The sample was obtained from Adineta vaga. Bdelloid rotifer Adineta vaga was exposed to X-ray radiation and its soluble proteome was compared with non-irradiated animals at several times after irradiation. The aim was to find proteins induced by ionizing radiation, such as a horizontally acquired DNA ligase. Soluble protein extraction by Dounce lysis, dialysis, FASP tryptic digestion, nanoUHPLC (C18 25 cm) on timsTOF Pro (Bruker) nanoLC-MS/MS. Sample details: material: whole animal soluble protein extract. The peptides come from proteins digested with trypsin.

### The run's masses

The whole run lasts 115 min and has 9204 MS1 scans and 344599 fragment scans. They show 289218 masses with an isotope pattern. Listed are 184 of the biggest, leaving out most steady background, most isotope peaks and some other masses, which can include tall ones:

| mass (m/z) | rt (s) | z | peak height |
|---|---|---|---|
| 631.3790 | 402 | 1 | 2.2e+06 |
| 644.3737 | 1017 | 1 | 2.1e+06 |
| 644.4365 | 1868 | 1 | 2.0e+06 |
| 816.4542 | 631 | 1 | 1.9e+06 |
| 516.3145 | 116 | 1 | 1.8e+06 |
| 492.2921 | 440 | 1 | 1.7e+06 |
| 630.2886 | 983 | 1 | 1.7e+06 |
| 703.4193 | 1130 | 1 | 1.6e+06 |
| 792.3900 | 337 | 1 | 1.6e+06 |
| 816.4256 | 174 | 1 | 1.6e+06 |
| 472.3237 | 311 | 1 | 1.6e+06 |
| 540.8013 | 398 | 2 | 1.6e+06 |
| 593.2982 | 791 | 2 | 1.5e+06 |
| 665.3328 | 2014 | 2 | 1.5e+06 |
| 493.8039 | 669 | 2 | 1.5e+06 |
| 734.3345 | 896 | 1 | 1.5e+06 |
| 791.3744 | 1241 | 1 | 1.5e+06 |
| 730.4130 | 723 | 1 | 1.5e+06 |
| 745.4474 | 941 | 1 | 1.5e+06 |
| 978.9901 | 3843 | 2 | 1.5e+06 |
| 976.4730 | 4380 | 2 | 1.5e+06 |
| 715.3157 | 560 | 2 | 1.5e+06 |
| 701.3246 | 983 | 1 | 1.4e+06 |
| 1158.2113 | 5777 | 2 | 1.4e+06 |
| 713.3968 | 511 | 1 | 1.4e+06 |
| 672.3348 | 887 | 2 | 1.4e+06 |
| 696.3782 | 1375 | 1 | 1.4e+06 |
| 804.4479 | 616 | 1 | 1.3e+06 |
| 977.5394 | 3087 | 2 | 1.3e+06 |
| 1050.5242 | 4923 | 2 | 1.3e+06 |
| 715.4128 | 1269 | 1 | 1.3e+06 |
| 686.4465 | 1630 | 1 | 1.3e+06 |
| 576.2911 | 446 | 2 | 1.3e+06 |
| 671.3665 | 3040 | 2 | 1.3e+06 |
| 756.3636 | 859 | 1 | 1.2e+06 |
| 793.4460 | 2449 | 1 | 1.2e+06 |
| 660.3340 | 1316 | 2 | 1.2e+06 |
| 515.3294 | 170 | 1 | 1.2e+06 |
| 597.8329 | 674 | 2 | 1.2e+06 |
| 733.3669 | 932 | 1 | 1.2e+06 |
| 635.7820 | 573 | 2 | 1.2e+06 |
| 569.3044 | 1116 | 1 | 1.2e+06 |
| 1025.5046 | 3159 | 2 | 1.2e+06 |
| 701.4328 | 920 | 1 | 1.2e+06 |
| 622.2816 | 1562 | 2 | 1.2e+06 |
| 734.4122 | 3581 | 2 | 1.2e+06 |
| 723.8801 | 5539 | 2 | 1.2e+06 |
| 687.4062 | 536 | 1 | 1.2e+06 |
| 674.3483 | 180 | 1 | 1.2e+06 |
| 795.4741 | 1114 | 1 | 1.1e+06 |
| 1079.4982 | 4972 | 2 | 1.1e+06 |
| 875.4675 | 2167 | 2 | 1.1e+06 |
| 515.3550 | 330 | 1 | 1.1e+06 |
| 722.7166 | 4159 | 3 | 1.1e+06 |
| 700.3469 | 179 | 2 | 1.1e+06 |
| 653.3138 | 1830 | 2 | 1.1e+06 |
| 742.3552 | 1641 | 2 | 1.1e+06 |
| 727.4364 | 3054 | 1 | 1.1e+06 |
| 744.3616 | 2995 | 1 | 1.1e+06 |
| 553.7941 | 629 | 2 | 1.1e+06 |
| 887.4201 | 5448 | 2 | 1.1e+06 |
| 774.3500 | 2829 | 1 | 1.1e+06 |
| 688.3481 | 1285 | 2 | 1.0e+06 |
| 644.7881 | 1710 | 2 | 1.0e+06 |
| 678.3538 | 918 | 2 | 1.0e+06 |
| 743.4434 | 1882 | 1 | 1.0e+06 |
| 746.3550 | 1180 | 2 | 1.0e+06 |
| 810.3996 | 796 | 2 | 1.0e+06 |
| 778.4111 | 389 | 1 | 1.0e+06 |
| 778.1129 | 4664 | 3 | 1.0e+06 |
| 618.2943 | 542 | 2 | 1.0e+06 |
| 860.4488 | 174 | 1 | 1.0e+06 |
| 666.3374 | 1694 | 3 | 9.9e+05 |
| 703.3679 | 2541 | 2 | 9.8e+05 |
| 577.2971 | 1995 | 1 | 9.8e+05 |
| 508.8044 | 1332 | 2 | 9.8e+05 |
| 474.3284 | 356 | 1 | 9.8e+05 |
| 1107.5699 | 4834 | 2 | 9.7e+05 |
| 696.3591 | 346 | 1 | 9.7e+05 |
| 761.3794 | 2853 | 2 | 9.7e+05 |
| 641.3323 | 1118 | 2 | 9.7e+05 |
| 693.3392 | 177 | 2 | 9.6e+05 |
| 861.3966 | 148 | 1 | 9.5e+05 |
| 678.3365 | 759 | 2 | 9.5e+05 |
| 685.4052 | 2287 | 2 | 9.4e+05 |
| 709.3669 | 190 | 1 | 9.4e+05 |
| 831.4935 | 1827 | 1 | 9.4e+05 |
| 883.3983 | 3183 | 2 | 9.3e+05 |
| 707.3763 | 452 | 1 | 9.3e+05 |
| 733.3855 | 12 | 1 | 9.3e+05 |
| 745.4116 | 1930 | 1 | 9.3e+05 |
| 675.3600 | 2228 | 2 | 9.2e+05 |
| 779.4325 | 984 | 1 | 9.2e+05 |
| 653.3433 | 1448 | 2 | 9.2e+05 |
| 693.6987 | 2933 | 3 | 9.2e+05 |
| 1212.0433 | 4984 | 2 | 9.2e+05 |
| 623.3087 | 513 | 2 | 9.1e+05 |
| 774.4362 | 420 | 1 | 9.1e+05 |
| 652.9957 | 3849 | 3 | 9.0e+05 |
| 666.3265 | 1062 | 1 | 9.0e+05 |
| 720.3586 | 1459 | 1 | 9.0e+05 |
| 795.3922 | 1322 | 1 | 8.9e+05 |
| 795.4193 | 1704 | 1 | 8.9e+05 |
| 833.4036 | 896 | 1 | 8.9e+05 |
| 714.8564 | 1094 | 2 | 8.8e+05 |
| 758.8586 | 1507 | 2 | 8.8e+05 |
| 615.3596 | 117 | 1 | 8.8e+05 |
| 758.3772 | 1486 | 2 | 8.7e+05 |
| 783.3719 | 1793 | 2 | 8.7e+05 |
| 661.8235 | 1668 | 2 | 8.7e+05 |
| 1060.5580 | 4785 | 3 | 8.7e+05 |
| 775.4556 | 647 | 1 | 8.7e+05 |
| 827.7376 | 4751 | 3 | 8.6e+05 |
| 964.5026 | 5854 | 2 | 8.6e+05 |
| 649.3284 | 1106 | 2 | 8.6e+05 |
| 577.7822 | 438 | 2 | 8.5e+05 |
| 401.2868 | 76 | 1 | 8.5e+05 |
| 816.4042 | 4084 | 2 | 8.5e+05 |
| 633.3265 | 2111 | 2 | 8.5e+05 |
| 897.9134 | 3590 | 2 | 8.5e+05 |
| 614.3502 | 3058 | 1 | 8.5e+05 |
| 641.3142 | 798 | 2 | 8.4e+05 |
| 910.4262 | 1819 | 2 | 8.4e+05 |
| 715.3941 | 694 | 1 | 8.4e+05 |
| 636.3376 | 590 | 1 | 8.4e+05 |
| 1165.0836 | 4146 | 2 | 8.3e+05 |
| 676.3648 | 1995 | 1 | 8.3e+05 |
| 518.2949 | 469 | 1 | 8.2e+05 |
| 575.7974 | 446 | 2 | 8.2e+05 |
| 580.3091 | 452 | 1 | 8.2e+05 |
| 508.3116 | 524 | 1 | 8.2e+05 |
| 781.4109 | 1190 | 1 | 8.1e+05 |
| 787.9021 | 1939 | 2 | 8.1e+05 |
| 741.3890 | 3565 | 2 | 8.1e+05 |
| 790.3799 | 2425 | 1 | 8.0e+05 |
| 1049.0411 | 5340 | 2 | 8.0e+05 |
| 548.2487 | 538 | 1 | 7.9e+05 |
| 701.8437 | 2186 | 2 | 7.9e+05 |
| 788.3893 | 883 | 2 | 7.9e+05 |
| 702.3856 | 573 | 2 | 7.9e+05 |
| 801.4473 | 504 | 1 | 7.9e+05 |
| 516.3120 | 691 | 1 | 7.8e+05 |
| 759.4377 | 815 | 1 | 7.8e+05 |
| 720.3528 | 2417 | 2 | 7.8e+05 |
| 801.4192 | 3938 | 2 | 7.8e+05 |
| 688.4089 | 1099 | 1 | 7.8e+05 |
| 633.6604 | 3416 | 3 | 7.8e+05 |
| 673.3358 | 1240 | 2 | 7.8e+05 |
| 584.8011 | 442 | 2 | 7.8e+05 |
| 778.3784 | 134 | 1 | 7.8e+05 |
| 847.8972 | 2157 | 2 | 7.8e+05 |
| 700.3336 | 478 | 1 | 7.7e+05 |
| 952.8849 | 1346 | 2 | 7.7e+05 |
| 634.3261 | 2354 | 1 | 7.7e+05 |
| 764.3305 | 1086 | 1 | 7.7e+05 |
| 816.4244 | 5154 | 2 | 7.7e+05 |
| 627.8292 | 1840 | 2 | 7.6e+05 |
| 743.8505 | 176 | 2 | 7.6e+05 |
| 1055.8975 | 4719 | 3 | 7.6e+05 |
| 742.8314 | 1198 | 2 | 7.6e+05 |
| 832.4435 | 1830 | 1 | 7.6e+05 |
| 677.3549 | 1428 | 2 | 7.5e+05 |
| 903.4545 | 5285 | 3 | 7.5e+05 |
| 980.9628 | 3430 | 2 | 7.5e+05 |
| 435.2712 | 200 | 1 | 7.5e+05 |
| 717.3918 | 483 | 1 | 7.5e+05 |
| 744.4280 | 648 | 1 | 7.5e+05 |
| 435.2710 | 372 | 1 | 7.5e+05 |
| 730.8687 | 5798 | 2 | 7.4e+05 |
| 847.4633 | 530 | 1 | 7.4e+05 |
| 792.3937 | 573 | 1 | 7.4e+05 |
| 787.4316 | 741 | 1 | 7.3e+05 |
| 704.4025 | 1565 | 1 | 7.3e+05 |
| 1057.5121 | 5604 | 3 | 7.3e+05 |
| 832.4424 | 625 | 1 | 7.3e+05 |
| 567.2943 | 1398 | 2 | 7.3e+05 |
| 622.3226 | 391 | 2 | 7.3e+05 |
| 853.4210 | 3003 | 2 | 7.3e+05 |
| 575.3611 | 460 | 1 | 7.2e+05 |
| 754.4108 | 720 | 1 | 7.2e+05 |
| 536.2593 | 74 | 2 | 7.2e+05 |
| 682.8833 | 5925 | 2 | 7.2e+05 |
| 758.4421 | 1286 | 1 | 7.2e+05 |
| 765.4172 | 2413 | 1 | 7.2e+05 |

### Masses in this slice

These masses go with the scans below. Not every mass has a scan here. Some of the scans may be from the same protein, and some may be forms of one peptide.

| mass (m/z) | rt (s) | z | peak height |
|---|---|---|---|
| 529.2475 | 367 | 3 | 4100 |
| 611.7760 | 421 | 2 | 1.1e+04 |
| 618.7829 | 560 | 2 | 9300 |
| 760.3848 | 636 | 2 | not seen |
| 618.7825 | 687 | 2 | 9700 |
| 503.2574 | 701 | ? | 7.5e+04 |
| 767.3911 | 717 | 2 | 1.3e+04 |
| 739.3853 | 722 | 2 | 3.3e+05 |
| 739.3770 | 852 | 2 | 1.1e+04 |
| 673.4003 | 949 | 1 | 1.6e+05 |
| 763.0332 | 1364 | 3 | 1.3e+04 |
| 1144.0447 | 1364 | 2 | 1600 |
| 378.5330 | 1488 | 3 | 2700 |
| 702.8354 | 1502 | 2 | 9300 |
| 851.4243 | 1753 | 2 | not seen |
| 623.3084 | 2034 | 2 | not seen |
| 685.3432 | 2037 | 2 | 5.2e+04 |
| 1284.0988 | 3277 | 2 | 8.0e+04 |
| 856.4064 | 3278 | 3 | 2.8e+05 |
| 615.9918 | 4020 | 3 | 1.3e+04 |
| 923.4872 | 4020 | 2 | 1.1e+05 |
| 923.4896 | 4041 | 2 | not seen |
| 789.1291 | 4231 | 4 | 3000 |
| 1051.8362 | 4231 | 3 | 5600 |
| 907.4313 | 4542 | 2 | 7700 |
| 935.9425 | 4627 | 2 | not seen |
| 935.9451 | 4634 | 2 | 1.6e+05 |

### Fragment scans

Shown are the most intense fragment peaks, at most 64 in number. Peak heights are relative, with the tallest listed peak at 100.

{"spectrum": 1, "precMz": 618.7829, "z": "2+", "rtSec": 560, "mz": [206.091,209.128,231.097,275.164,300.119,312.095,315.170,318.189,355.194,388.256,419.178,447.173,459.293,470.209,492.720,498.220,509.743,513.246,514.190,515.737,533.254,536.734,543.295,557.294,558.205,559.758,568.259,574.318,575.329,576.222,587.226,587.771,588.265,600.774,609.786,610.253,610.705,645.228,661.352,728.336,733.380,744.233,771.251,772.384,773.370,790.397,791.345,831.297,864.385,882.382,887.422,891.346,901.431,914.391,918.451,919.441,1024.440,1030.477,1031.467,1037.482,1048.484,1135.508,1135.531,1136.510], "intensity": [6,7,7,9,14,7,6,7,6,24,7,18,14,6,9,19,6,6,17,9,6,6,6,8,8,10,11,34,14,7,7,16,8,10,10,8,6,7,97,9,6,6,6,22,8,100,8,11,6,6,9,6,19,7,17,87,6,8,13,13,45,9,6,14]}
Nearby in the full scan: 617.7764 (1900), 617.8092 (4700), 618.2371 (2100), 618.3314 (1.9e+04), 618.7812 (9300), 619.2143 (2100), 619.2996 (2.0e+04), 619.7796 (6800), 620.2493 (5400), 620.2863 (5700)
Interpretation: TSEEESN[Deamidated]ALQK - 98%
Source protein: a variant or close relative of Tropomyosin (EDS130_LOCUS1051, A0A813N2Z0, Adineta ricciae)
Peak identities: 300.119 = b3-H2O, 388.256 = y3, 419.178 = a4, 447.173 = b4, 459.293 = y4, 515.737 = y9-H2O²⁺, 557.294 = y5-NH3, 558.205 = b5-H2O, 568.259 = y10²⁺, 574.318 = y5, 576.222 = b5, 609.786 = prec-H2O²⁺, 645.228 = b6-H2O, 661.352 = y6, 772.384 = y7-H2O, 773.370 = y7-NH3, 790.397 = y7, 831.297 = b8-H2O, 901.431 = y8-H2O, 919.441 = y8, 1030.477 = y9-H2O, 1031.467 = y9-NH3, 1048.484 = y9, 1135.508 = y10

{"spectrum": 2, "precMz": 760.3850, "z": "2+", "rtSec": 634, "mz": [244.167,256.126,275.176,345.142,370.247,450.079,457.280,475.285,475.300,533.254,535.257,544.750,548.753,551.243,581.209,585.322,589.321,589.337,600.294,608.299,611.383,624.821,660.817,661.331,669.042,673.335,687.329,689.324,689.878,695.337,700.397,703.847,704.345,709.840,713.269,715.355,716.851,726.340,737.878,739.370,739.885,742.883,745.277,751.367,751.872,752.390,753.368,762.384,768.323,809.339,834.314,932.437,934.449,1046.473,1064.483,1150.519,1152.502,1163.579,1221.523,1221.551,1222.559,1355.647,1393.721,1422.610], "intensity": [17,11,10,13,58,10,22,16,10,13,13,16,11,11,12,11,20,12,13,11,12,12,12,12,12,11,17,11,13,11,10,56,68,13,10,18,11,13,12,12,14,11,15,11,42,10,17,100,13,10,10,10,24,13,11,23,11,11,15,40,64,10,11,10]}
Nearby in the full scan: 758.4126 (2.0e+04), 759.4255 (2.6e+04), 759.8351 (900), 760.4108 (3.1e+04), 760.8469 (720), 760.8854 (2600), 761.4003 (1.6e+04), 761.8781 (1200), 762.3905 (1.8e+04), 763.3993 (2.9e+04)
Interpretation: LK[Carbamidomethyl]ASEEESNSLQK - 75%
Source protein: a variant or close relative of Tropomyosin (EDS130_LOCUS1051, A0A813N2Z0, Adineta ricciae), if the peptide is right
Peak identities: 275.176 = y2, 370.247 = b3, 457.280 = b4, 475.285 = y4, 589.337 = y5, 687.329 = b12²⁺, 695.337 = y12-NH3²⁺, 703.847 = y12²⁺, 704.345 = y12²⁺ M+1, 715.355 = b6, 751.367 = prec-H2O²⁺, 751.872 = prec-NH3²⁺, 934.449 = y8, 1046.473 = y9-NH3, 1150.519 = y10, 1221.551 = y11, 1355.647 = b12-H2O

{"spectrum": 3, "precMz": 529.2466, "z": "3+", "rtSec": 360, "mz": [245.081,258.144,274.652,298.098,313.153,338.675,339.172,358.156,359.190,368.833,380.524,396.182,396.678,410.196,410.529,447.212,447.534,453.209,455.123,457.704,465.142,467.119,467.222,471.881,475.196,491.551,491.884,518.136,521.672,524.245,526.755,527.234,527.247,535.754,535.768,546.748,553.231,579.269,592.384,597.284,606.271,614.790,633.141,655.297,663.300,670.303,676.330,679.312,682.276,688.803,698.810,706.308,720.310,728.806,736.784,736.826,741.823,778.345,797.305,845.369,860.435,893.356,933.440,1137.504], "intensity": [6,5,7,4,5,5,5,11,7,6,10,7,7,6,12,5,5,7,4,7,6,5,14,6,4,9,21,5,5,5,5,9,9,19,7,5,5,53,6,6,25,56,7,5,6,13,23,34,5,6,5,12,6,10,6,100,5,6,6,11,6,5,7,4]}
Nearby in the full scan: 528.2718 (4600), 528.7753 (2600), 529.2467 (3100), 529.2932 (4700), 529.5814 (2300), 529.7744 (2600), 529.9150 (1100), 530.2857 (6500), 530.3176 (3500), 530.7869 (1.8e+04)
Interpretation: LDEASHAADES[Formyl]ERK - 80%
Source protein: a variant or close relative of Tropomyosin (EDS130_LOCUS1051, A0A813N2Z0, Adineta ricciae), if the peptide is right
Peak identities: 245.081 = internal-DE, 338.675 = y5²⁺, 396.182 = y6²⁺, 410.196 = y11³⁺, 453.209 = y12³⁺, 467.222 = y8²⁺, 491.551 = y13³⁺, 526.755 = y9-H2O²⁺, 527.234 = y9-NH3²⁺, 535.754 = y9²⁺, 579.269 = y10²⁺, 606.271 = y11-NH3²⁺, 614.790 = y11²⁺, 670.303 = y12-H2O²⁺, 676.330 = y5, 679.312 = y12²⁺, 720.310 = b13²⁺, 736.826 = y13²⁺, 845.369 = y7-NH3, 933.440 = y8

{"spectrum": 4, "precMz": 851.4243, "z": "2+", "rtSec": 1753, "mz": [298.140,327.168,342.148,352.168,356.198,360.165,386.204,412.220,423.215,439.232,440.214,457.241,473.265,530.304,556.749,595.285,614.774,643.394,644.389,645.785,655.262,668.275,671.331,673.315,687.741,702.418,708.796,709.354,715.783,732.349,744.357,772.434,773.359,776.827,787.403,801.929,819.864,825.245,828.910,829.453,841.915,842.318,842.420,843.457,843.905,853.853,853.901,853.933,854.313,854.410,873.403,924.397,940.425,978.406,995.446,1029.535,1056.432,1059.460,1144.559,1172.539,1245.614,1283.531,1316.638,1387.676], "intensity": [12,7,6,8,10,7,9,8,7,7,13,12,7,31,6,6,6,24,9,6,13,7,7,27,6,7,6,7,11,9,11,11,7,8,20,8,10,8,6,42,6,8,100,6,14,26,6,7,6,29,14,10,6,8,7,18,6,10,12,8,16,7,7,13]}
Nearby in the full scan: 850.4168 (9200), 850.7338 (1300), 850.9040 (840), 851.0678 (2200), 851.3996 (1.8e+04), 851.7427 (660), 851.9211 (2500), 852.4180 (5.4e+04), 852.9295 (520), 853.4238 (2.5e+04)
Interpretation: EK[Carbamidomethyl]AATDAEGEIGGLQR - 60%; [Carbamidomethyl]-EKAATDAEGEIGGLQR - 10%
The site of the modification is ambiguous.
Source protein: a variant or close relative of Tropomyosin (EDS130_LOCUS1051, A0A813N2Z0, Adineta ricciae), if the peptide is right
Peak identities (first sequence): 298.140 = b2-NH3, 386.204 = b3, 439.232 = b4-H2O, 440.214 = b4-NH3, 457.241 = b4, 530.304 = y5, 643.394 = y6, 673.315 = b6, 744.357 = b7, 772.434 = y7, 829.453 = y8, 842.420 = prec-H2O²⁺, 873.403 = b8, 1029.535 = y10, 1059.460 = b10, 1144.559 = y11, 1172.539 = b11, 1245.614 = y12, 1316.638 = y13, 1387.676 = y14

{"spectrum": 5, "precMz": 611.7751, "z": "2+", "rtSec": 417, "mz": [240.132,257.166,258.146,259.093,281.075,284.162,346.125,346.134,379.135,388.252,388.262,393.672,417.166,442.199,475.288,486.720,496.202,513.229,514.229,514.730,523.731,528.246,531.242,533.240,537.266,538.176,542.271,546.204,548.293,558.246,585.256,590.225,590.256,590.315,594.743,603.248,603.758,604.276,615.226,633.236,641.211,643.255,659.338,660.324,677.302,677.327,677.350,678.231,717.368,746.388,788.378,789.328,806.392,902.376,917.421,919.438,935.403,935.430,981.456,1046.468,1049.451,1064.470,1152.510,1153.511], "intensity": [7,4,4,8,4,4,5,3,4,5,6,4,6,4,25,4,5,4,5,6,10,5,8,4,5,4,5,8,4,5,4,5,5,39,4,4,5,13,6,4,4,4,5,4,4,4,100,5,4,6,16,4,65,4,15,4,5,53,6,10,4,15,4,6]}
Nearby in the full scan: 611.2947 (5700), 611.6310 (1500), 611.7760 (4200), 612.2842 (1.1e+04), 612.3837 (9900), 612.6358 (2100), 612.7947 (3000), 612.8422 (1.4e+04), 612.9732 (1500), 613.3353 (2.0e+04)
Interpretation: ASEEESN[Deamidated]SLQK - 99%
Source protein: a variant or close relative of Tropomyosin (EDS130_LOCUS1051, A0A813N2Z0, Adineta ricciae)
Peak identities: 258.146 = y2-NH3, 259.093 = internal-EE, 346.125 = internal-SEE, 388.252 = y3, 417.166 = b4, 475.288 = y4, 523.731 = y9-H2O²⁺, 546.204 = b5, 590.315 = y5, 615.226 = b6-H2O, 633.236 = b6, 659.338 = y6-H2O, 660.324 = y6-NH3, 677.350 = y6, 788.378 = y7-H2O, 806.392 = y7, 917.421 = y8-H2O, 935.430 = y8, 1046.468 = y9-H2O, 1064.470 = y9

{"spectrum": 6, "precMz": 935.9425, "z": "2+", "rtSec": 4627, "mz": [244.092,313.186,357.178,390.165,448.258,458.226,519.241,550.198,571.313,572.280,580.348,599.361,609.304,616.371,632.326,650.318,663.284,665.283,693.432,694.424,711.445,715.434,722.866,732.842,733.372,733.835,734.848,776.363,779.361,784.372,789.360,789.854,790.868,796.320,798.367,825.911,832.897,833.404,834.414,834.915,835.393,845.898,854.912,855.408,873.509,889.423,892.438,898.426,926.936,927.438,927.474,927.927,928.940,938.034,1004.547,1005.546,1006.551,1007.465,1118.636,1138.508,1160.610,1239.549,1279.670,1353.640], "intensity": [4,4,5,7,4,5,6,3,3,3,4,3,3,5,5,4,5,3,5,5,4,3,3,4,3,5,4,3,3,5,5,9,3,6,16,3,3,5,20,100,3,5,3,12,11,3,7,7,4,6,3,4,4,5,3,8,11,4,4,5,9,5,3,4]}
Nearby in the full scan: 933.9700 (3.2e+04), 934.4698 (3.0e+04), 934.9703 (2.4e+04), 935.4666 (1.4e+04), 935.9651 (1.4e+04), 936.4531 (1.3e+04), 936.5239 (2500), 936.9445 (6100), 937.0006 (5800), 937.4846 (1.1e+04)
Interpretation: YKGVSDELDMTLNELSG - 99%
Source protein: a variant or close relative of Tropomyosin (EDS130_LOCUS1051, A0A813N2Z0, Adineta ricciae)
Peak identities: 357.178 = internal-LNE, 448.258 = b4, 458.226 = internal-TLNE, 519.241 = y5, 632.326 = y6, 650.318 = b6, 733.372 = y7, 733.835 = b13²⁺, 779.361 = b7, 789.360 = b14-H2O²⁺, 789.854 = b14-NH3²⁺, 798.367 = b14²⁺, 845.898 = b15-H2O²⁺, 854.912 = b15²⁺, 889.423 = b16-H2O²⁺, 892.438 = b8, 898.426 = b16²⁺, 926.936 = prec-H2O²⁺, 927.438 = prec-NH3²⁺, 1007.465 = b9, 1138.508 = b10, 1239.549 = b11

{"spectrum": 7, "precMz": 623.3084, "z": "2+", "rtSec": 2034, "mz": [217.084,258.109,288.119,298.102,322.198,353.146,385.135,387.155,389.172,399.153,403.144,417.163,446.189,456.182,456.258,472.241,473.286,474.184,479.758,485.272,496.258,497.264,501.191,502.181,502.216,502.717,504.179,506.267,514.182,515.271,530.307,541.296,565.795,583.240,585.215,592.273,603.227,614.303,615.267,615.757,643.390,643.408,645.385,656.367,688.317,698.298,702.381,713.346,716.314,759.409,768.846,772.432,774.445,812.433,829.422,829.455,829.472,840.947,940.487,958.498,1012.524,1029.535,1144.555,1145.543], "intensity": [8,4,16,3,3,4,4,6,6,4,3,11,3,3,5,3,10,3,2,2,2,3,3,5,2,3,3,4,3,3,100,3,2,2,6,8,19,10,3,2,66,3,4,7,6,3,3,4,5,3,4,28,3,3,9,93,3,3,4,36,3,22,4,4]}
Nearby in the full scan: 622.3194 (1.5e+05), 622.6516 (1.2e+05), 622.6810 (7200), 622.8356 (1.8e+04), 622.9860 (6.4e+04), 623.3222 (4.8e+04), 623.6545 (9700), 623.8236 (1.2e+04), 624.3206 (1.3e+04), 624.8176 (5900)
Interpretation: TDAEGEIGGLQR - 99%
Source protein: a variant or close relative of Tropomyosin (EDS130_LOCUS1051, A0A813N2Z0, Adineta ricciae)
Peak identities: 217.084 = b2, 258.109 = internal-AEG, 288.119 = b3, 322.198 = y6²⁺, 387.155 = internal-AEGE, 399.153 = b4-H2O, 417.163 = b4, 446.189 = a5, 456.258 = y4-NH3, 473.286 = y4, 474.184 = b5, 506.267 = y10-H2O²⁺, 515.271 = y10²⁺, 530.307 = y5, 585.215 = b6-H2O, 603.227 = b6, 614.303 = prec-H2O²⁺, 643.390 = y6, 688.317 = a7, 698.298 = b7-H2O, 716.314 = b7, 772.432 = y7, 812.433 = y8-NH3, 829.455 = y8, 940.487 = y9-H2O, 958.498 = y9, 1029.535 = y10, 1144.555 = y11

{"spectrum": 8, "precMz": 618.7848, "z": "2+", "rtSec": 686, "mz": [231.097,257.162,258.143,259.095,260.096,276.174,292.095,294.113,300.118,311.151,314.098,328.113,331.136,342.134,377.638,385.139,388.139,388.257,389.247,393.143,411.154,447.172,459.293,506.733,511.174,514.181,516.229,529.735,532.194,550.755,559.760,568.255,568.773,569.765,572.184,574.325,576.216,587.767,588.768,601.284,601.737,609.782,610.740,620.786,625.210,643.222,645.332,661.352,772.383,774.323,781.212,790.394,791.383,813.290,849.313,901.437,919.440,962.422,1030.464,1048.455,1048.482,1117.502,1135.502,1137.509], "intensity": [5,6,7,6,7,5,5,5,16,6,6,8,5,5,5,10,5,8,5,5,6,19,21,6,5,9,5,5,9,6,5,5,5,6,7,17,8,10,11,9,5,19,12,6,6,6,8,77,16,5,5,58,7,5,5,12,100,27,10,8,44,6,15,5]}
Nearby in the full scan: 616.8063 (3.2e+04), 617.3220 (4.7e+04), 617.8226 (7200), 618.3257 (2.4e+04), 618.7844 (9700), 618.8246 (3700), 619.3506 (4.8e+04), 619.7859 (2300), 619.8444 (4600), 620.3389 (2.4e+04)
The same precursor as scan 1, but 2 min later. The peaks in common include scan 1's y4, y5, y6, y7, y8, y9, y10 and y10²⁺.
Interpretation: TSEEESN[Deamidated]ALQK - 99%
Source protein: a variant or close relative of Tropomyosin (EDS130_LOCUS1051, A0A813N2Z0, Adineta ricciae)
Peak identities: 231.097 = internal-EE-CO, 257.162 = y2-H2O, 258.143 = y2-NH3, 259.095 = internal-EE, 300.118 = b3-H2O, 388.139 = internal-EEE, 388.257 = y3, 447.172 = b4, 459.293 = y4, 516.229 = y9-NH3²⁺, 568.255 = y10²⁺, 574.325 = y5, 576.216 = b5, 609.782 = prec-H2O²⁺, 661.352 = y6, 772.383 = y7-H2O, 790.394 = y7, 849.313 = b8, 901.437 = y8-H2O, 919.440 = y8, 1030.464 = y9-H2O, 1048.482 = y9, 1117.502 = y10-H2O, 1135.502 = y10

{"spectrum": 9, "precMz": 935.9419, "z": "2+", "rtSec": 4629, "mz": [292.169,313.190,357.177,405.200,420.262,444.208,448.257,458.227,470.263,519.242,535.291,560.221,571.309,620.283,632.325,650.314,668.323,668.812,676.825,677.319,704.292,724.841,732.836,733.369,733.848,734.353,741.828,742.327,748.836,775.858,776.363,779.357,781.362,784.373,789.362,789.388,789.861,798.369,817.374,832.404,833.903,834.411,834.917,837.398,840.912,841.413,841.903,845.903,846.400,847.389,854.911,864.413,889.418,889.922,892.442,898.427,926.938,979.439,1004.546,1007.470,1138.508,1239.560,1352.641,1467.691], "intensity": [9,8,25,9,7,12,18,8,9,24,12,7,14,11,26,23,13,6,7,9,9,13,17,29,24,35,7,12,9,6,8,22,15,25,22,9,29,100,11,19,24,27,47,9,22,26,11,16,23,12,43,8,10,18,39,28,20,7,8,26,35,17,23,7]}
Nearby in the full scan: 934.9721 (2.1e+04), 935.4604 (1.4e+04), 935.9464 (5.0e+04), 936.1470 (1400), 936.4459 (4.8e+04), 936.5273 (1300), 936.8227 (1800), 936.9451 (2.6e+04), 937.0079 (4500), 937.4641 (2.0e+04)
The same precursor as scan 6 and at about the same time. Recurring here: scan 6's b11, b13²⁺, b14²⁺, b15²⁺, b16²⁺, y5, y6 and y7.
Interpretation: YKGVSDELDMTLNELSG - 99%
Source protein: a variant or close relative of Tropomyosin (EDS130_LOCUS1051, A0A813N2Z0, Adineta ricciae)
Peak identities: 292.169 = b2, 357.177 = internal-LNE, 405.200 = y4, 420.262 = a4, 444.208 = internal-NELS, 448.257 = b4, 458.227 = internal-TLNE, 470.263 = internal-LNEL, 519.242 = y5, 535.291 = b5, 620.283 = b11²⁺, 632.325 = y6, 650.314 = b6, 676.825 = b12²⁺, 724.841 = b13-H2O²⁺, 733.369 = y7, 733.848 = b13²⁺, 734.353 = b13²⁺ M+1, 779.357 = b7, 789.362 = b14-H2O²⁺, 789.861 = b14-NH3²⁺, 798.369 = b14²⁺, 845.903 = b15-H2O²⁺, 846.400 = y8-H2O, 847.389 = y8-NH3, 854.911 = b15²⁺, 864.413 = y8, 889.418 = b16-H2O²⁺, 889.922 = b16-NH3²⁺, 892.442 = b8, 898.427 = b16²⁺, 926.938 = prec-H2O²⁺, 979.439 = y9, 1007.470 = b9, 1138.508 = b10, 1239.560 = b11, 1352.641 = b12

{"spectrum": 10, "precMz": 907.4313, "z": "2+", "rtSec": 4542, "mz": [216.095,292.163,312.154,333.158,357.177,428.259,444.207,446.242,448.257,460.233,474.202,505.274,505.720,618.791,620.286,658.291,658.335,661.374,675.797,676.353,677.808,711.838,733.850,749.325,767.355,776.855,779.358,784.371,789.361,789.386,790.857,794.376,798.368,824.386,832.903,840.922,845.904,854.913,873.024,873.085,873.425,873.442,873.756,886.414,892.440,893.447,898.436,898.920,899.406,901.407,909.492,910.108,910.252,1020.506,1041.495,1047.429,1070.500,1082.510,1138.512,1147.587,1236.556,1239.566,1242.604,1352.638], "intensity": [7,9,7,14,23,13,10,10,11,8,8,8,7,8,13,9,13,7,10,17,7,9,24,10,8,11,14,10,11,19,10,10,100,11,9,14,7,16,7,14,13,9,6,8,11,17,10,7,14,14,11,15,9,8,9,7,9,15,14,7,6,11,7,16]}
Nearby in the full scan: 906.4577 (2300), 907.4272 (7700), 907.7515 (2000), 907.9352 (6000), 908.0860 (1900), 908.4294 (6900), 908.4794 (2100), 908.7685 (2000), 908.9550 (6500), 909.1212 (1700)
Relative to scan 9, this peptide measures about 57.02 Da lighter. Shared peaks include that scan's b8, b10, b11, b11²⁺, b12, b13²⁺, b14²⁺ and b15²⁺. Moved by the same mass: that scan's y7 to 676.353 (y6 here).
Interpretation: YKGVSDELDMTLNELS - 99%
Source protein: a variant or close relative of Tropomyosin (EDS130_LOCUS1051, A0A813N2Z0, Adineta ricciae)
Peak identities: 292.163 = b2, 357.177 = internal-LNE, 444.207 = y4-H2O, 448.257 = b4, 620.286 = b11²⁺, 658.335 = y6-H2O, 676.353 = y6, 733.850 = b13²⁺, 779.358 = b7, 789.361 = b14-H2O²⁺, 789.386 = y7-H2O, 798.368 = b14²⁺, 845.904 = b15-H2O²⁺, 854.913 = b15²⁺, 892.440 = b8, 898.436 = prec-H2O²⁺, 898.920 = prec-NH3²⁺, 1138.512 = b10, 1239.566 = b11, 1352.638 = b12

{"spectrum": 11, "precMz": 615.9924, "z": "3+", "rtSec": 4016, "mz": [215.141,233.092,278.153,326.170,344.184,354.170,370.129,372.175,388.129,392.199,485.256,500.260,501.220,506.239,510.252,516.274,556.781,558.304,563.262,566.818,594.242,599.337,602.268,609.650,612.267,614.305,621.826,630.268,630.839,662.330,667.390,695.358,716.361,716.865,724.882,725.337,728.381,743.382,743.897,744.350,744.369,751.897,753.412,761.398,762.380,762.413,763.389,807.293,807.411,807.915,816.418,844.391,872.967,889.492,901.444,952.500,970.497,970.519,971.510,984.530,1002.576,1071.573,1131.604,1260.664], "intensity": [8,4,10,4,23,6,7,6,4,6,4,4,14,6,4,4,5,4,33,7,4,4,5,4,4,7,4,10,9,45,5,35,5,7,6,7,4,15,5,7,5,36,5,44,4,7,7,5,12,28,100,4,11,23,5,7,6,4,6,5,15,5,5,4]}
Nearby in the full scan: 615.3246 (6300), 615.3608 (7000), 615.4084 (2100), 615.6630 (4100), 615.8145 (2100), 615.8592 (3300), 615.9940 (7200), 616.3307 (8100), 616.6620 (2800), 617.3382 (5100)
Interpretation: TLELEEELKVVGNNMK - 99%
Source protein: a variant or close relative of Tropomyosin (EDS130_LOCUS1051, A0A813N2Z0, Adineta ricciae)
Peak identities: 215.141 = b2, 278.153 = y2, 326.170 = b3-H2O, 344.184 = b3, 372.175 = internal-ELE, 392.199 = y3, 501.220 = internal-ELEE, 506.239 = y4, 563.262 = y5, 621.826 = y11-H2O²⁺, 630.839 = y11²⁺, 662.330 = y6, 695.358 = y12²⁺, 743.382 = y13-NH3²⁺, 744.369 = y7-NH3, 751.897 = y13²⁺, 761.398 = y7, 807.411 = y14-H2O²⁺, 807.915 = y14-NH3²⁺, 816.418 = y14²⁺, 844.391 = b7, 872.967 = y15²⁺, 889.492 = y8, 1002.576 = y9, 1131.604 = y10, 1260.664 = y11

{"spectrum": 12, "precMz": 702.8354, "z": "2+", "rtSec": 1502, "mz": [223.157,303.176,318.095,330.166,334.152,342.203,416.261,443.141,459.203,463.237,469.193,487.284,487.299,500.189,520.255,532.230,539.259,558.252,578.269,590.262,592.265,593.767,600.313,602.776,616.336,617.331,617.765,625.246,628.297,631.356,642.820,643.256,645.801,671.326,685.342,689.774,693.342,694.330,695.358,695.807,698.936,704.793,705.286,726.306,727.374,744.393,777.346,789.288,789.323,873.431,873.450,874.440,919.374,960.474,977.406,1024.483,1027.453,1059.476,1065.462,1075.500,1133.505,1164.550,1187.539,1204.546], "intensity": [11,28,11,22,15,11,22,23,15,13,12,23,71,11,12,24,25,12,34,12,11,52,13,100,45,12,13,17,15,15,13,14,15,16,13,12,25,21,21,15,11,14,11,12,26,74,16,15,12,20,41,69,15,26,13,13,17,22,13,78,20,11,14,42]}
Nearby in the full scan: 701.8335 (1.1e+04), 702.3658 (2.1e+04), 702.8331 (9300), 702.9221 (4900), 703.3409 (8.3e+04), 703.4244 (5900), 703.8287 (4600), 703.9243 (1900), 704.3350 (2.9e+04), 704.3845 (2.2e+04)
Interpretation: SLEN[Deamidated]SEQEAIQR - 99%
Source protein: a variant or close relative of Tropomyosin (EDS130_LOCUS1051, A0A813N2Z0, Adineta ricciae)
Peak identities: 303.176 = y2, 330.166 = b3, 416.261 = y3, 487.299 = y4, 532.230 = b5, 593.767 = y10-H2O²⁺, 602.776 = y10²⁺, 616.336 = y5, 643.256 = b6-H2O, 694.330 = prec-NH3²⁺, 727.374 = y6-NH3, 744.393 = y6, 789.323 = b7, 873.450 = y7, 960.474 = y8, 1075.500 = y9, 1204.546 = y10

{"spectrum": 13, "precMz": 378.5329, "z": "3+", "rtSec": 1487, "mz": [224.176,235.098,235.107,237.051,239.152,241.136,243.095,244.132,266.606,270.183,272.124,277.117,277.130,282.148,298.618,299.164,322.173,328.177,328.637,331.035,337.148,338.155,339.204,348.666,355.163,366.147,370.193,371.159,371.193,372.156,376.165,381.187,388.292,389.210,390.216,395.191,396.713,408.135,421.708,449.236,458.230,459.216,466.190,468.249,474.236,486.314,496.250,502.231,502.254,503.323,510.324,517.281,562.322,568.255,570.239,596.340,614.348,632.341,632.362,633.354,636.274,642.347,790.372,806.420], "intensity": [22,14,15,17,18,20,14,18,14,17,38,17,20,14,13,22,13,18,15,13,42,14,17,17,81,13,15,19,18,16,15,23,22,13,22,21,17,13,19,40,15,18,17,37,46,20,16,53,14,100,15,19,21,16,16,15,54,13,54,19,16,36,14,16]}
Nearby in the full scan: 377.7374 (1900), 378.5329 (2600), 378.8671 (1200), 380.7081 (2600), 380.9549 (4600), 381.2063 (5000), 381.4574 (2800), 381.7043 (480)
Interpretation: [Gln->pyro-Glu]-QKDFEDKLK - 85%
Source protein: a variant or close relative of Tropomyosin (EDS130_LOCUS1051, A0A813N2Z0, Adineta ricciae)
Peak identities: 337.148 = b3-H2O, 355.163 = b3, 388.292 = y3, 390.216 = y6²⁺, 474.236 = a4, 502.231 = b4, 503.323 = y4, 614.348 = y5-H2O, 632.362 = y5

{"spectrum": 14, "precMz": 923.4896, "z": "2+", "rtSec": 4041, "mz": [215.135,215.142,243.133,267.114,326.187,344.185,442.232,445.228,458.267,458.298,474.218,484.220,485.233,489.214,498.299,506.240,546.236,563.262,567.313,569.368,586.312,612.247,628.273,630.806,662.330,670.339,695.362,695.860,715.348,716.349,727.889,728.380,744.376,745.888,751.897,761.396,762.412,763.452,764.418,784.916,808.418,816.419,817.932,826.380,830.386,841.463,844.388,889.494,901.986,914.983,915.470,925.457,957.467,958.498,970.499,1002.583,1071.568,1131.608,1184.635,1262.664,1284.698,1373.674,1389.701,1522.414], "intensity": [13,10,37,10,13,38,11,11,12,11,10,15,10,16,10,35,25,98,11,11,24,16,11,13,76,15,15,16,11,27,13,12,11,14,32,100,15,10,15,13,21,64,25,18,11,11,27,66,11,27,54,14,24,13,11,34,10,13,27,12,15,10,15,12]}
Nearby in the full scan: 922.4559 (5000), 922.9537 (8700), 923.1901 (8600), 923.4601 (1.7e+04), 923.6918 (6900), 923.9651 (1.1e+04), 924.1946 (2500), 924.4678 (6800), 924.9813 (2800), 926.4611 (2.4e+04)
The same neutral mass as scan 11, at another charge and at about the same time. Recurring here: that scan's y6, y7, y8, y9, y10, y12²⁺, y13²⁺ and y14²⁺.
Interpretation: TLELEEELKVVGNNMK - 99%
Source protein: a variant or close relative of Tropomyosin (EDS130_LOCUS1051, A0A813N2Z0, Adineta ricciae)
Peak identities: 215.142 = b2, 243.133 = internal-LE, 344.185 = b3, 489.214 = y4-NH3, 506.240 = y4, 546.236 = y5-NH3, 563.262 = y5, 586.312 = b5, 662.330 = y6, 695.362 = y12²⁺, 695.860 = y12²⁺ M+1, 715.348 = b6, 727.889 = b13²⁺, 744.376 = y7-NH3, 751.897 = y13²⁺, 761.396 = y7, 784.916 = b14²⁺, 816.419 = y14²⁺, 826.380 = b7-H2O, 844.388 = b7, 889.494 = y8, 914.983 = prec-NH3²⁺, 957.467 = b8, 1002.583 = y9, 1131.608 = y10, 1184.635 = b10, 1389.701 = y12

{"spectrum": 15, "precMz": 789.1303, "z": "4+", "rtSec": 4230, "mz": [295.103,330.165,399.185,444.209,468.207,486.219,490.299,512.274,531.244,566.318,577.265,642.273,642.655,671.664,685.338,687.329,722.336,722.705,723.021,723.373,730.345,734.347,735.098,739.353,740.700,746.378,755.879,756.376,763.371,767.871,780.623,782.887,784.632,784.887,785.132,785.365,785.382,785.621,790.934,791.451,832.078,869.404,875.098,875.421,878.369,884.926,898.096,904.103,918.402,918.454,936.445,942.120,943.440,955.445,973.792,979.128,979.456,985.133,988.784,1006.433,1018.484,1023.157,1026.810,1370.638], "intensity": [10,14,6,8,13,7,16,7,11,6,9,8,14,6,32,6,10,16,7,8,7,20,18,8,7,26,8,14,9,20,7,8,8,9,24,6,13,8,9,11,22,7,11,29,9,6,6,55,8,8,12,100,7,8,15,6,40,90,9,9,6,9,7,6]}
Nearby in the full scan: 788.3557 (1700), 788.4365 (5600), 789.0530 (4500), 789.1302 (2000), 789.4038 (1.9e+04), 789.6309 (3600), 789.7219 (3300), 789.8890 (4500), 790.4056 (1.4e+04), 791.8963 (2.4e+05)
Interpretation: SLENSEQEAIQREESYEEQIRDLTTR - 90%
Source protein: a variant or close relative of Tropomyosin (EDS130_LOCUS1051, A0A813N2Z0, Adineta ricciae)
Peak identities: 330.165 = b3, 444.209 = b4, 490.299 = y4, 531.244 = b5, 566.318 = y9²⁺, 642.273 = b6-H2O, 722.705 = y17³⁺, 746.378 = y18³⁺, 755.879 = y12²⁺, 756.376 = y12²⁺ M+1, 784.632 = prec-H2O⁴⁺, 784.887 = prec-H2O⁴⁺ M+1, 785.132 = prec-H2O⁴⁺ M+2, 785.382 = prec-H2O⁴⁺ M+3, 832.078 = y20³⁺, 875.098 = y21³⁺, 884.926 = y14²⁺, 904.103 = y22³⁺, 942.120 = y23³⁺, 985.133 = y24³⁺, 1018.484 = y16-NH3²⁺

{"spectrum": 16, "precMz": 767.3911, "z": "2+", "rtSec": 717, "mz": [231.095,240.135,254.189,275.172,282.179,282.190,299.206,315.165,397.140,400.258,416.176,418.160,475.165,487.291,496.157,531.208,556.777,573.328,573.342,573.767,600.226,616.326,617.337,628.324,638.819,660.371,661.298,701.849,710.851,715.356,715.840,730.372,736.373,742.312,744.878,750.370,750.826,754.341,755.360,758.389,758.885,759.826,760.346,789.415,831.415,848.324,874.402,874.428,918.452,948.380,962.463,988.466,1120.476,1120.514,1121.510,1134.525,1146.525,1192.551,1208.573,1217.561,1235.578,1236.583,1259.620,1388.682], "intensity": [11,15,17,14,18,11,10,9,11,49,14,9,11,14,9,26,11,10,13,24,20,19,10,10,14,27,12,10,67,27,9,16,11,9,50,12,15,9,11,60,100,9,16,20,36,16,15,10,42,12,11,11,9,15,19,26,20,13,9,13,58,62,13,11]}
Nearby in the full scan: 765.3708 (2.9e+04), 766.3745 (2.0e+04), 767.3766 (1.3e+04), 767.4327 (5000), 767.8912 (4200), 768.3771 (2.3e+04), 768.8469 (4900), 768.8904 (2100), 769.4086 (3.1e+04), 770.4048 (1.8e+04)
Interpretation: LK[Carbamidomethyl]TSEEESNALQK - 75%
Source protein: a variant or close relative of Tropomyosin (EDS130_LOCUS1051, A0A813N2Z0, Adineta ricciae), if the peptide is right
Peak identities: 275.172 = y2, 282.179 = b2-NH3, 299.206 = b2, 400.258 = b3, 475.165 = internal-SEEE, 487.291 = b4, 573.342 = y5, 573.767 = b10²⁺, 616.326 = b5, 660.371 = y6, 701.849 = y12-H2O²⁺, 710.851 = y12²⁺, 758.389 = prec-H2O²⁺, 758.885 = prec-NH3²⁺, 789.415 = y7, 874.428 = b7, 918.452 = y8, 1134.525 = y10, 1146.525 = b10, 1217.561 = y11-H2O, 1235.578 = y11, 1236.583 = y11 M+1, 1259.620 = b11

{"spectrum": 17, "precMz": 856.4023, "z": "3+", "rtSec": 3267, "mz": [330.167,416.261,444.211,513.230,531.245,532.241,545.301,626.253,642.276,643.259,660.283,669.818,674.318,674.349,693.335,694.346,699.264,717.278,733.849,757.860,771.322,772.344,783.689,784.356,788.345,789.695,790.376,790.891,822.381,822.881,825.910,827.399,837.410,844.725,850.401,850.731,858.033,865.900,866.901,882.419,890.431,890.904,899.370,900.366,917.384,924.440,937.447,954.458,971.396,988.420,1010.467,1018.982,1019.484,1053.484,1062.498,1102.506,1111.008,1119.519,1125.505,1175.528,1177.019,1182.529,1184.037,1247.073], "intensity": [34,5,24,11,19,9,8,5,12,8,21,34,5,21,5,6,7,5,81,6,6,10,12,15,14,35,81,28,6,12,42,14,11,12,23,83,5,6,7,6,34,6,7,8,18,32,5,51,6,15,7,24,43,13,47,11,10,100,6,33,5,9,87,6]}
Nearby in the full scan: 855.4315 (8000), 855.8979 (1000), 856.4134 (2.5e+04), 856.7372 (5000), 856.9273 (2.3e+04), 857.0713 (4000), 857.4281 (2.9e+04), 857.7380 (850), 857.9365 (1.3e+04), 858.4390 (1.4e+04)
Compared with scan 15, this peptide measures about 586.31 Da lighter. The peaks in common include scan 15's b3, b4 and b5. Moved by the same mass, divided by the ion's charge: that scan's y24³⁺ to 789.695 (y19³⁺ here).
Interpretation: SLENSEQEAIQREESYEEQIR - 99%
Source protein: a variant or close relative of Tropomyosin (EDS130_LOCUS1051, A0A813N2Z0, Adineta ricciae)
Peak identities: 330.167 = b3, 416.261 = y3, 444.211 = b4, 513.230 = b5-H2O, 531.245 = b5, 545.301 = y4, 642.276 = b6-H2O, 643.259 = b6-NH3, 660.283 = b6, 669.818 = y10²⁺, 674.349 = y5, 693.335 = b12²⁺, 733.849 = y11²⁺, 757.860 = b13²⁺, 771.322 = b7-NH3, 788.345 = b7, 789.695 = y19³⁺, 822.381 = b14²⁺, 822.881 = b14²⁺ M+1, 825.910 = y13²⁺, 837.410 = y6, 850.401 = prec-H2O³⁺, 850.731 = prec-NH3³⁺, 865.900 = b15²⁺, 890.431 = y14²⁺, 899.370 = b8-H2O, 900.366 = b8-NH3, 917.384 = b8, 924.440 = y7, 954.458 = y15²⁺, 971.396 = b9-NH3, 988.420 = b9, 1010.467 = y16-NH3²⁺, 1018.982 = y16²⁺, 1019.484 = y16²⁺ M+1, 1053.484 = y8, 1062.498 = y17²⁺, 1111.008 = y18-NH3²⁺, 1119.519 = y18²⁺, 1175.528 = y19-NH3²⁺, 1182.529 = y9, 1184.037 = y19²⁺

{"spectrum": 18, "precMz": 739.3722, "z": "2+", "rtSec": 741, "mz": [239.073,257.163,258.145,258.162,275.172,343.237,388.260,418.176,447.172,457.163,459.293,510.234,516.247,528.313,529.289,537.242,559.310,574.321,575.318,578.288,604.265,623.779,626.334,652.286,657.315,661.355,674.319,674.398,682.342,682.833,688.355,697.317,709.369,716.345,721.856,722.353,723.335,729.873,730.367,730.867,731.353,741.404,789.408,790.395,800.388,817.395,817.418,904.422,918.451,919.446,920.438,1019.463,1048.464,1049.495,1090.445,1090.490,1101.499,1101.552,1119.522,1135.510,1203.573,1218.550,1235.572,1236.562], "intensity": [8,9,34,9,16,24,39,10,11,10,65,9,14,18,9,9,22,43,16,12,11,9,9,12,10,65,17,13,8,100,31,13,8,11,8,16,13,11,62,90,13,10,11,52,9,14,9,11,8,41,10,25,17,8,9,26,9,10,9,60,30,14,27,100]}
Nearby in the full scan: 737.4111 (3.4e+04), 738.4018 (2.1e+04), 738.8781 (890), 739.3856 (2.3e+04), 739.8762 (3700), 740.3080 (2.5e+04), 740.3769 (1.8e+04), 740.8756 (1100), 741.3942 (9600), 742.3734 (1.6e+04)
Compared with scan 8, the neutral mass is about 241.17 Da heavier. The peaks in common include that scan's y3, y4, y5, y6, y7, y8, y9 and y10. Shifted by that mass: that scan's b4 to 688.355 (b6 here), b5 to 817.395 (b7 here), b8 to 1090.490 (b10 here).
Interpretation: LKTSEEESN[Deamidated]ALQK - 99%
Source protein: a variant or close relative of Tropomyosin (EDS130_LOCUS1051, A0A813N2Z0, Adineta ricciae)
Peak identities: 257.163 = y2-H2O, 258.145 = y2-NH3, 275.172 = y2, 343.237 = b3, 388.260 = y3, 447.172 = internal-TSEE, 459.293 = y4, 510.234 = b9²⁺, 537.242 = b10-NH3²⁺, 559.310 = b5, 574.321 = y5, 657.315 = b12-H2O²⁺, 661.355 = y6, 674.319 = y12-NH3²⁺, 682.833 = y12²⁺, 688.355 = b6, 730.367 = prec-H2O²⁺, 730.867 = prec-NH3²⁺, 790.395 = y7, 817.395 = b7, 904.422 = b8, 919.446 = y8, 1019.463 = b9, 1048.464 = y9, 1090.490 = b10, 1135.510 = y10, 1203.573 = b11, 1218.550 = y11-H2O, 1236.562 = y11

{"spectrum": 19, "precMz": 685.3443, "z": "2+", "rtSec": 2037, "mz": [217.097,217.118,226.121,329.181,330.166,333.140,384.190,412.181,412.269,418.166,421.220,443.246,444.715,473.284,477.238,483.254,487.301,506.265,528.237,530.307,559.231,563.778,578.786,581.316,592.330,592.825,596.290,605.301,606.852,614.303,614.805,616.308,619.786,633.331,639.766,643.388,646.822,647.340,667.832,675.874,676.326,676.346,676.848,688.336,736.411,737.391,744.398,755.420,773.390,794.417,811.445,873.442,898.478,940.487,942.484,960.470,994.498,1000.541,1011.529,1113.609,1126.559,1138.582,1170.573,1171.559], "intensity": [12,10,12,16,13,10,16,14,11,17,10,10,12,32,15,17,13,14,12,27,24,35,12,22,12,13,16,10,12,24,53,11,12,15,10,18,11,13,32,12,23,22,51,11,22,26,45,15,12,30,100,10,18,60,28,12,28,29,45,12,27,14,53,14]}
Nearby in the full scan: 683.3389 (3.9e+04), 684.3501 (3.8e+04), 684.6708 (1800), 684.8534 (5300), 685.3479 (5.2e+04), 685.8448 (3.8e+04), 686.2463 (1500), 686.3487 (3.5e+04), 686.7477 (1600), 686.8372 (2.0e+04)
Relative to scan 7, the neutral mass is about 124.07 Da heavier. Recurring here: that scan's y4, y5 and y6.
Interpretation: AATDAEGE[Dehydrated]IGGLQR - 90%
Source protein: a variant or close relative of Tropomyosin (EDS130_LOCUS1051, A0A813N2Z0, Adineta ricciae)
Peak identities: 226.121 = b3-H2O, 412.181 = b5-H2O, 473.284 = y4, 506.265 = y10²⁺, 530.307 = y5, 559.231 = b6, 563.778 = y11²⁺, 605.301 = y12-H2O²⁺, 614.303 = y12²⁺, 643.388 = y6, 676.326 = prec-H2O²⁺, 736.411 = y7-H2O, 737.391 = y7-NH3, 794.417 = y8-NH3, 811.445 = y8, 940.487 = y9, 994.498 = y10-NH3, 1011.529 = y10, 1126.559 = y11

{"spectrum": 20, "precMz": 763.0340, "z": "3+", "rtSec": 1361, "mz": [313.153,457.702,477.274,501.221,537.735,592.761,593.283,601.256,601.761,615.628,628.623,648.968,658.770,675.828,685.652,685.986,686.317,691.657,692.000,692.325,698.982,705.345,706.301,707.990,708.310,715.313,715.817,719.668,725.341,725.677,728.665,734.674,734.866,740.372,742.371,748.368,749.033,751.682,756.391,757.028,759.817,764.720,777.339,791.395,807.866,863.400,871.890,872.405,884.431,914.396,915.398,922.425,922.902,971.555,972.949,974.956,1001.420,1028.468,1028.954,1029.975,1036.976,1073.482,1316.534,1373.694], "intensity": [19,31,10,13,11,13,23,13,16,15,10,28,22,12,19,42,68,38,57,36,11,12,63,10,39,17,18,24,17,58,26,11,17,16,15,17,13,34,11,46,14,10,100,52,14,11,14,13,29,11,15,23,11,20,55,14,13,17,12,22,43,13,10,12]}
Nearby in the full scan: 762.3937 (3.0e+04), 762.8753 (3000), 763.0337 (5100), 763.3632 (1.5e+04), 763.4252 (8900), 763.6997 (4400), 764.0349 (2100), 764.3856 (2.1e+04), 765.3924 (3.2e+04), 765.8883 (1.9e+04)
Interpretation: LTQTTQK[Carbamidomethyl]LDEASHAADESER - 90%
Source protein: a variant or close relative of Tropomyosin (EDS130_LOCUS1051, A0A813N2Z0, Adineta ricciae)
Peak identities: 457.702 = y8²⁺, 477.274 = b8-H2O²⁺, 501.221 = y9²⁺, 601.256 = y11²⁺, 601.761 = y11²⁺ M+1, 648.968 = y17³⁺, 658.770 = y12²⁺, 691.657 = y18³⁺, 706.301 = y6, 715.313 = y13²⁺, 715.817 = y13²⁺ M+1, 725.341 = y19³⁺, 757.028 = prec-H2O³⁺, 777.339 = y7, 791.395 = b14²⁺, 807.866 = y14²⁺, 871.890 = y15²⁺, 884.431 = b16²⁺, 914.396 = y8, 922.425 = y16²⁺, 971.555 = b8, 972.949 = y17²⁺, 1001.420 = y9, 1028.468 = y18-NH3²⁺, 1036.976 = y18²⁺, 1316.534 = y12, 1373.694 = b12

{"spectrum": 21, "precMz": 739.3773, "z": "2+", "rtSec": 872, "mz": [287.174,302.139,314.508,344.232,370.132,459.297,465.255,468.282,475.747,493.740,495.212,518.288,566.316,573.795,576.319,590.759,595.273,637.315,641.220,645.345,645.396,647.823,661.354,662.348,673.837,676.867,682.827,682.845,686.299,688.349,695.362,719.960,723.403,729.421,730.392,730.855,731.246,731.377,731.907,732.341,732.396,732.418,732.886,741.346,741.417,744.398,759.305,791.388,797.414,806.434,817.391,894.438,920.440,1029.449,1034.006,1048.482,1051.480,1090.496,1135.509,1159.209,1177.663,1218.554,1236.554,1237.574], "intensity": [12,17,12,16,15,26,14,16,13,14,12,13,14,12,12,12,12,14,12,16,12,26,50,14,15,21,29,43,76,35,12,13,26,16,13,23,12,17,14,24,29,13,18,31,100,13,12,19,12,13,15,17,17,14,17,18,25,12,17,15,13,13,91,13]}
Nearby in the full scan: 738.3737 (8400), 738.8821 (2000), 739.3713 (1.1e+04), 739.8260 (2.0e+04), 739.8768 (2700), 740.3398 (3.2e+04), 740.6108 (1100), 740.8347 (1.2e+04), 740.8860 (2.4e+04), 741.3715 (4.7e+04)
Same precursor as scan 18, but 2 min later. Recurring here: that scan's b7, b10, y4, y6, y9, y10, y11 and y12²⁺.
Interpretation: LKTSEEESN[Deamidated]ALQK - 85%; LKTSEEESNALQ[Deamidated]K - 10%
The site of the modification is ambiguous.
Source protein: a variant or close relative of Tropomyosin (EDS130_LOCUS1051, A0A813N2Z0, Adineta ricciae)
Peak identities (first sequence): 459.297 = y4, 661.354 = y6, 673.837 = y12-H2O²⁺, 682.827 = y12²⁺, 688.349 = b6, 730.855 = prec-NH3²⁺, 817.391 = b7, 1048.482 = y9, 1090.496 = b10, 1135.509 = y10, 1218.554 = y11-H2O, 1236.554 = y11

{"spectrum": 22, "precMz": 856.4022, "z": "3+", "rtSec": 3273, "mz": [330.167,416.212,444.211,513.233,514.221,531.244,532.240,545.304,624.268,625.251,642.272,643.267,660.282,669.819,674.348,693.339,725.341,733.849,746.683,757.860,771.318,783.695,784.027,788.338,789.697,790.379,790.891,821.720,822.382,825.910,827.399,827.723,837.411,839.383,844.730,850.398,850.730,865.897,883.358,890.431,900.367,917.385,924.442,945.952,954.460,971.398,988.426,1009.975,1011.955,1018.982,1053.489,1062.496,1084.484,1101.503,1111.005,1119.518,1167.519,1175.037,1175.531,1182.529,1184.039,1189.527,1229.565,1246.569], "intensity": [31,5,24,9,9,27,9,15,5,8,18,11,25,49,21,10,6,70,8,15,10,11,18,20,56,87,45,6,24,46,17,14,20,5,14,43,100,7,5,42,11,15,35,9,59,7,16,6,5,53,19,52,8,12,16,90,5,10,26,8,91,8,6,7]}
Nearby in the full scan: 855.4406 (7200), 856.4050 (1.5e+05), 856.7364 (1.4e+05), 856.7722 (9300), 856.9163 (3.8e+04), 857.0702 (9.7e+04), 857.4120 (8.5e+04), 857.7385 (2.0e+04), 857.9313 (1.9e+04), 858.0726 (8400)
The same precursor as scan 17 and at about the same time. The peaks in common include that scan's y13²⁺, y14²⁺, y15²⁺, y16²⁺, y17²⁺, y18²⁺, y19²⁺ and y19³⁺.
Interpretation: SLENSEQEAIQREESYEEQIR - 99%
Source protein: a variant or close relative of Tropomyosin (EDS130_LOCUS1051, A0A813N2Z0, Adineta ricciae)
Peak identities: 330.167 = b3, 416.212 = a4, 444.211 = b4, 513.233 = b5-H2O, 531.244 = b5, 545.304 = y4, 642.272 = b6-H2O, 660.282 = b6, 669.819 = y10²⁺, 674.348 = y5, 693.339 = b12²⁺, 725.341 = y11-NH3²⁺, 733.849 = y11²⁺, 746.683 = y18³⁺, 757.860 = b13²⁺, 771.318 = b7-NH3, 788.338 = b7, 789.697 = y19³⁺, 822.382 = b14²⁺, 825.910 = y13²⁺, 837.411 = y6, 850.398 = prec-H2O³⁺, 850.730 = prec-NH3³⁺, 865.897 = b15²⁺, 890.431 = y14²⁺, 900.367 = b8-NH3, 917.385 = b8, 924.442 = y7, 945.952 = y15-NH3²⁺, 954.460 = y15²⁺, 971.398 = b9-NH3, 988.426 = b9, 1009.975 = y16-H2O²⁺, 1011.955 = b17²⁺, 1018.982 = y16²⁺, 1053.489 = y8, 1062.496 = y17²⁺, 1084.484 = b10-NH3, 1101.503 = b10, 1111.005 = y18-NH3²⁺, 1119.518 = y18²⁺, 1175.037 = y19-H2O²⁺, 1175.531 = y19-NH3²⁺, 1182.529 = y9, 1184.039 = y19²⁺, 1229.565 = b11

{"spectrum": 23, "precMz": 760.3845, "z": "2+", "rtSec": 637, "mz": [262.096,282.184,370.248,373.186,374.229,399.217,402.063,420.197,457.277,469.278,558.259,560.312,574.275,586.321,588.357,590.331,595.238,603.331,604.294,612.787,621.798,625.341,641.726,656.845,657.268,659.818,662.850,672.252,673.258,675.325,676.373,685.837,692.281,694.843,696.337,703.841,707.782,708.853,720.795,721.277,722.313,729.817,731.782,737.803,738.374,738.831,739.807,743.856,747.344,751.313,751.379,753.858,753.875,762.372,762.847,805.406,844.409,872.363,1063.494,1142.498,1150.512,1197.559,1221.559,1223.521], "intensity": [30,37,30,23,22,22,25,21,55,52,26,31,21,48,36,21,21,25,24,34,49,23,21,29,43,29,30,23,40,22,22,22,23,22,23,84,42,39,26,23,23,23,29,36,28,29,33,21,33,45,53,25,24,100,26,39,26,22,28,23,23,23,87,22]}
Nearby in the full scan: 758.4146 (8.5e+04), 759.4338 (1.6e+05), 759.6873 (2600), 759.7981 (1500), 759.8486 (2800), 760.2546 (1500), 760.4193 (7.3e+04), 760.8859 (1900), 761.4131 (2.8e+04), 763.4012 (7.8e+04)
Interpretation: LK[Carbamidomethyl]ASEEESNSLQK - 70%
Source protein: a variant or close relative of Tropomyosin (EDS130_LOCUS1051, A0A813N2Z0, Adineta ricciae), if the peptide is right
Peak identities: 282.184 = b2-NH3, 370.248 = b3, 457.277 = b4, 586.321 = b5, 676.373 = y6, 694.843 = y12-H2O²⁺, 703.841 = y12²⁺, 751.379 = prec-H2O²⁺, 805.406 = y7, 844.409 = b7, 1063.494 = y9, 1150.512 = y10, 1221.559 = y11

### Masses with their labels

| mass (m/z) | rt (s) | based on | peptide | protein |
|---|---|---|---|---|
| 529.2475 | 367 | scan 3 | LDEASHAADES[Formyl]ERK (uncertain) | a variant or close relative of Tropomyosin (A0A813N2Z0), if the peptide is right |
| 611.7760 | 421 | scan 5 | ASEEESN[Deamidated]SLQK | a variant or close relative of Tropomyosin (A0A813N2Z0) |
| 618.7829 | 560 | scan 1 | TSEEESN[Deamidated]ALQK | a variant or close relative of Tropomyosin (A0A813N2Z0) |
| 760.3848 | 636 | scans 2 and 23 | LK[Carbamidomethyl]ASEEESNSLQK (uncertain) | a variant or close relative of Tropomyosin (A0A813N2Z0), if the peptide is right |
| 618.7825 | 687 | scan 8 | TSEEESN[Deamidated]ALQK | a variant or close relative of Tropomyosin (A0A813N2Z0) |
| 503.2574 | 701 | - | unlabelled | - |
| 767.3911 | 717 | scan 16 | LK[Carbamidomethyl]TSEEESNALQK (uncertain) | a variant or close relative of Tropomyosin (A0A813N2Z0), if the peptide is right |
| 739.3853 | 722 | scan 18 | LKTSEEESN[Deamidated]ALQK | a variant or close relative of Tropomyosin (A0A813N2Z0) |
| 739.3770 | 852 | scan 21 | LKTSEEESN[Deamidated]ALQK (site uncertain) | a variant or close relative of Tropomyosin (A0A813N2Z0) |
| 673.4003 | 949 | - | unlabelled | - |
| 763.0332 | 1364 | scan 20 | LTQTTQK[Carbamidomethyl]LDEASHAADESER | a variant or close relative of Tropomyosin (A0A813N2Z0) |
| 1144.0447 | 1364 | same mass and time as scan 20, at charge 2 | LTQTTQK[Carbamidomethyl]LDEASHAADESER | a variant or close relative of Tropomyosin (A0A813N2Z0) |
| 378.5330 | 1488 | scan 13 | [Gln->pyro-Glu]-QKDFEDKLK | a variant or close relative of Tropomyosin (A0A813N2Z0) |
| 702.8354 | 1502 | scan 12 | SLEN[Deamidated]SEQEAIQR | a variant or close relative of Tropomyosin (A0A813N2Z0) |
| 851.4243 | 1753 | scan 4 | EK[Carbamidomethyl]AATDAEGEIGGLQR (uncertain) | a variant or close relative of Tropomyosin (A0A813N2Z0), if the peptide is right |
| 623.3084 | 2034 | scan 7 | TDAEGEIGGLQR | a variant or close relative of Tropomyosin (A0A813N2Z0) |
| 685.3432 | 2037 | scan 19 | AATDAEGE[Dehydrated]IGGLQR | a variant or close relative of Tropomyosin (A0A813N2Z0) |
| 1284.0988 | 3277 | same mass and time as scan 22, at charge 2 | SLENSEQEAIQREESYEEQIR | a variant or close relative of Tropomyosin (A0A813N2Z0) |
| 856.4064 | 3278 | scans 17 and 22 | SLENSEQEAIQREESYEEQIR | a variant or close relative of Tropomyosin (A0A813N2Z0) |
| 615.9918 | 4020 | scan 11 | TLELEEELKVVGNNMK | a variant or close relative of Tropomyosin (A0A813N2Z0) |
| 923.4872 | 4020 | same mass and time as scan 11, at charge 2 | TLELEEELKVVGNNMK | a variant or close relative of Tropomyosin (A0A813N2Z0) |
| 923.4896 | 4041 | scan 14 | TLELEEELKVVGNNMK | a variant or close relative of Tropomyosin (A0A813N2Z0) |
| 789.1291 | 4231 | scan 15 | SLENSEQEAIQREESYEEQIRDLTTR | a variant or close relative of Tropomyosin (A0A813N2Z0) |
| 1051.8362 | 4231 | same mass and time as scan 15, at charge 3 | SLENSEQEAIQREESYEEQIRDLTTR | a variant or close relative of Tropomyosin (A0A813N2Z0) |
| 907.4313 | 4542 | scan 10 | YKGVSDELDMTLNELS | a variant or close relative of Tropomyosin (A0A813N2Z0) |
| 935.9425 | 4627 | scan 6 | YKGVSDELDMTLNELSG | a variant or close relative of Tropomyosin (A0A813N2Z0) |
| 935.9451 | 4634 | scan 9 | YKGVSDELDMTLNELSG | a variant or close relative of Tropomyosin (A0A813N2Z0) |

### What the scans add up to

- Scans 1, 5, 6, 7, 8, 9, 10, 11, 12, 13, 14, 15, 17, 18, 19, 20, 21 and 22: 13 peptides of Tropomyosin (EDS130_LOCUS1051, A0A813N2Z0, Adineta ricciae) or of its close relatives. Scans 2, 3, 4, 16 and 23 may belong here too.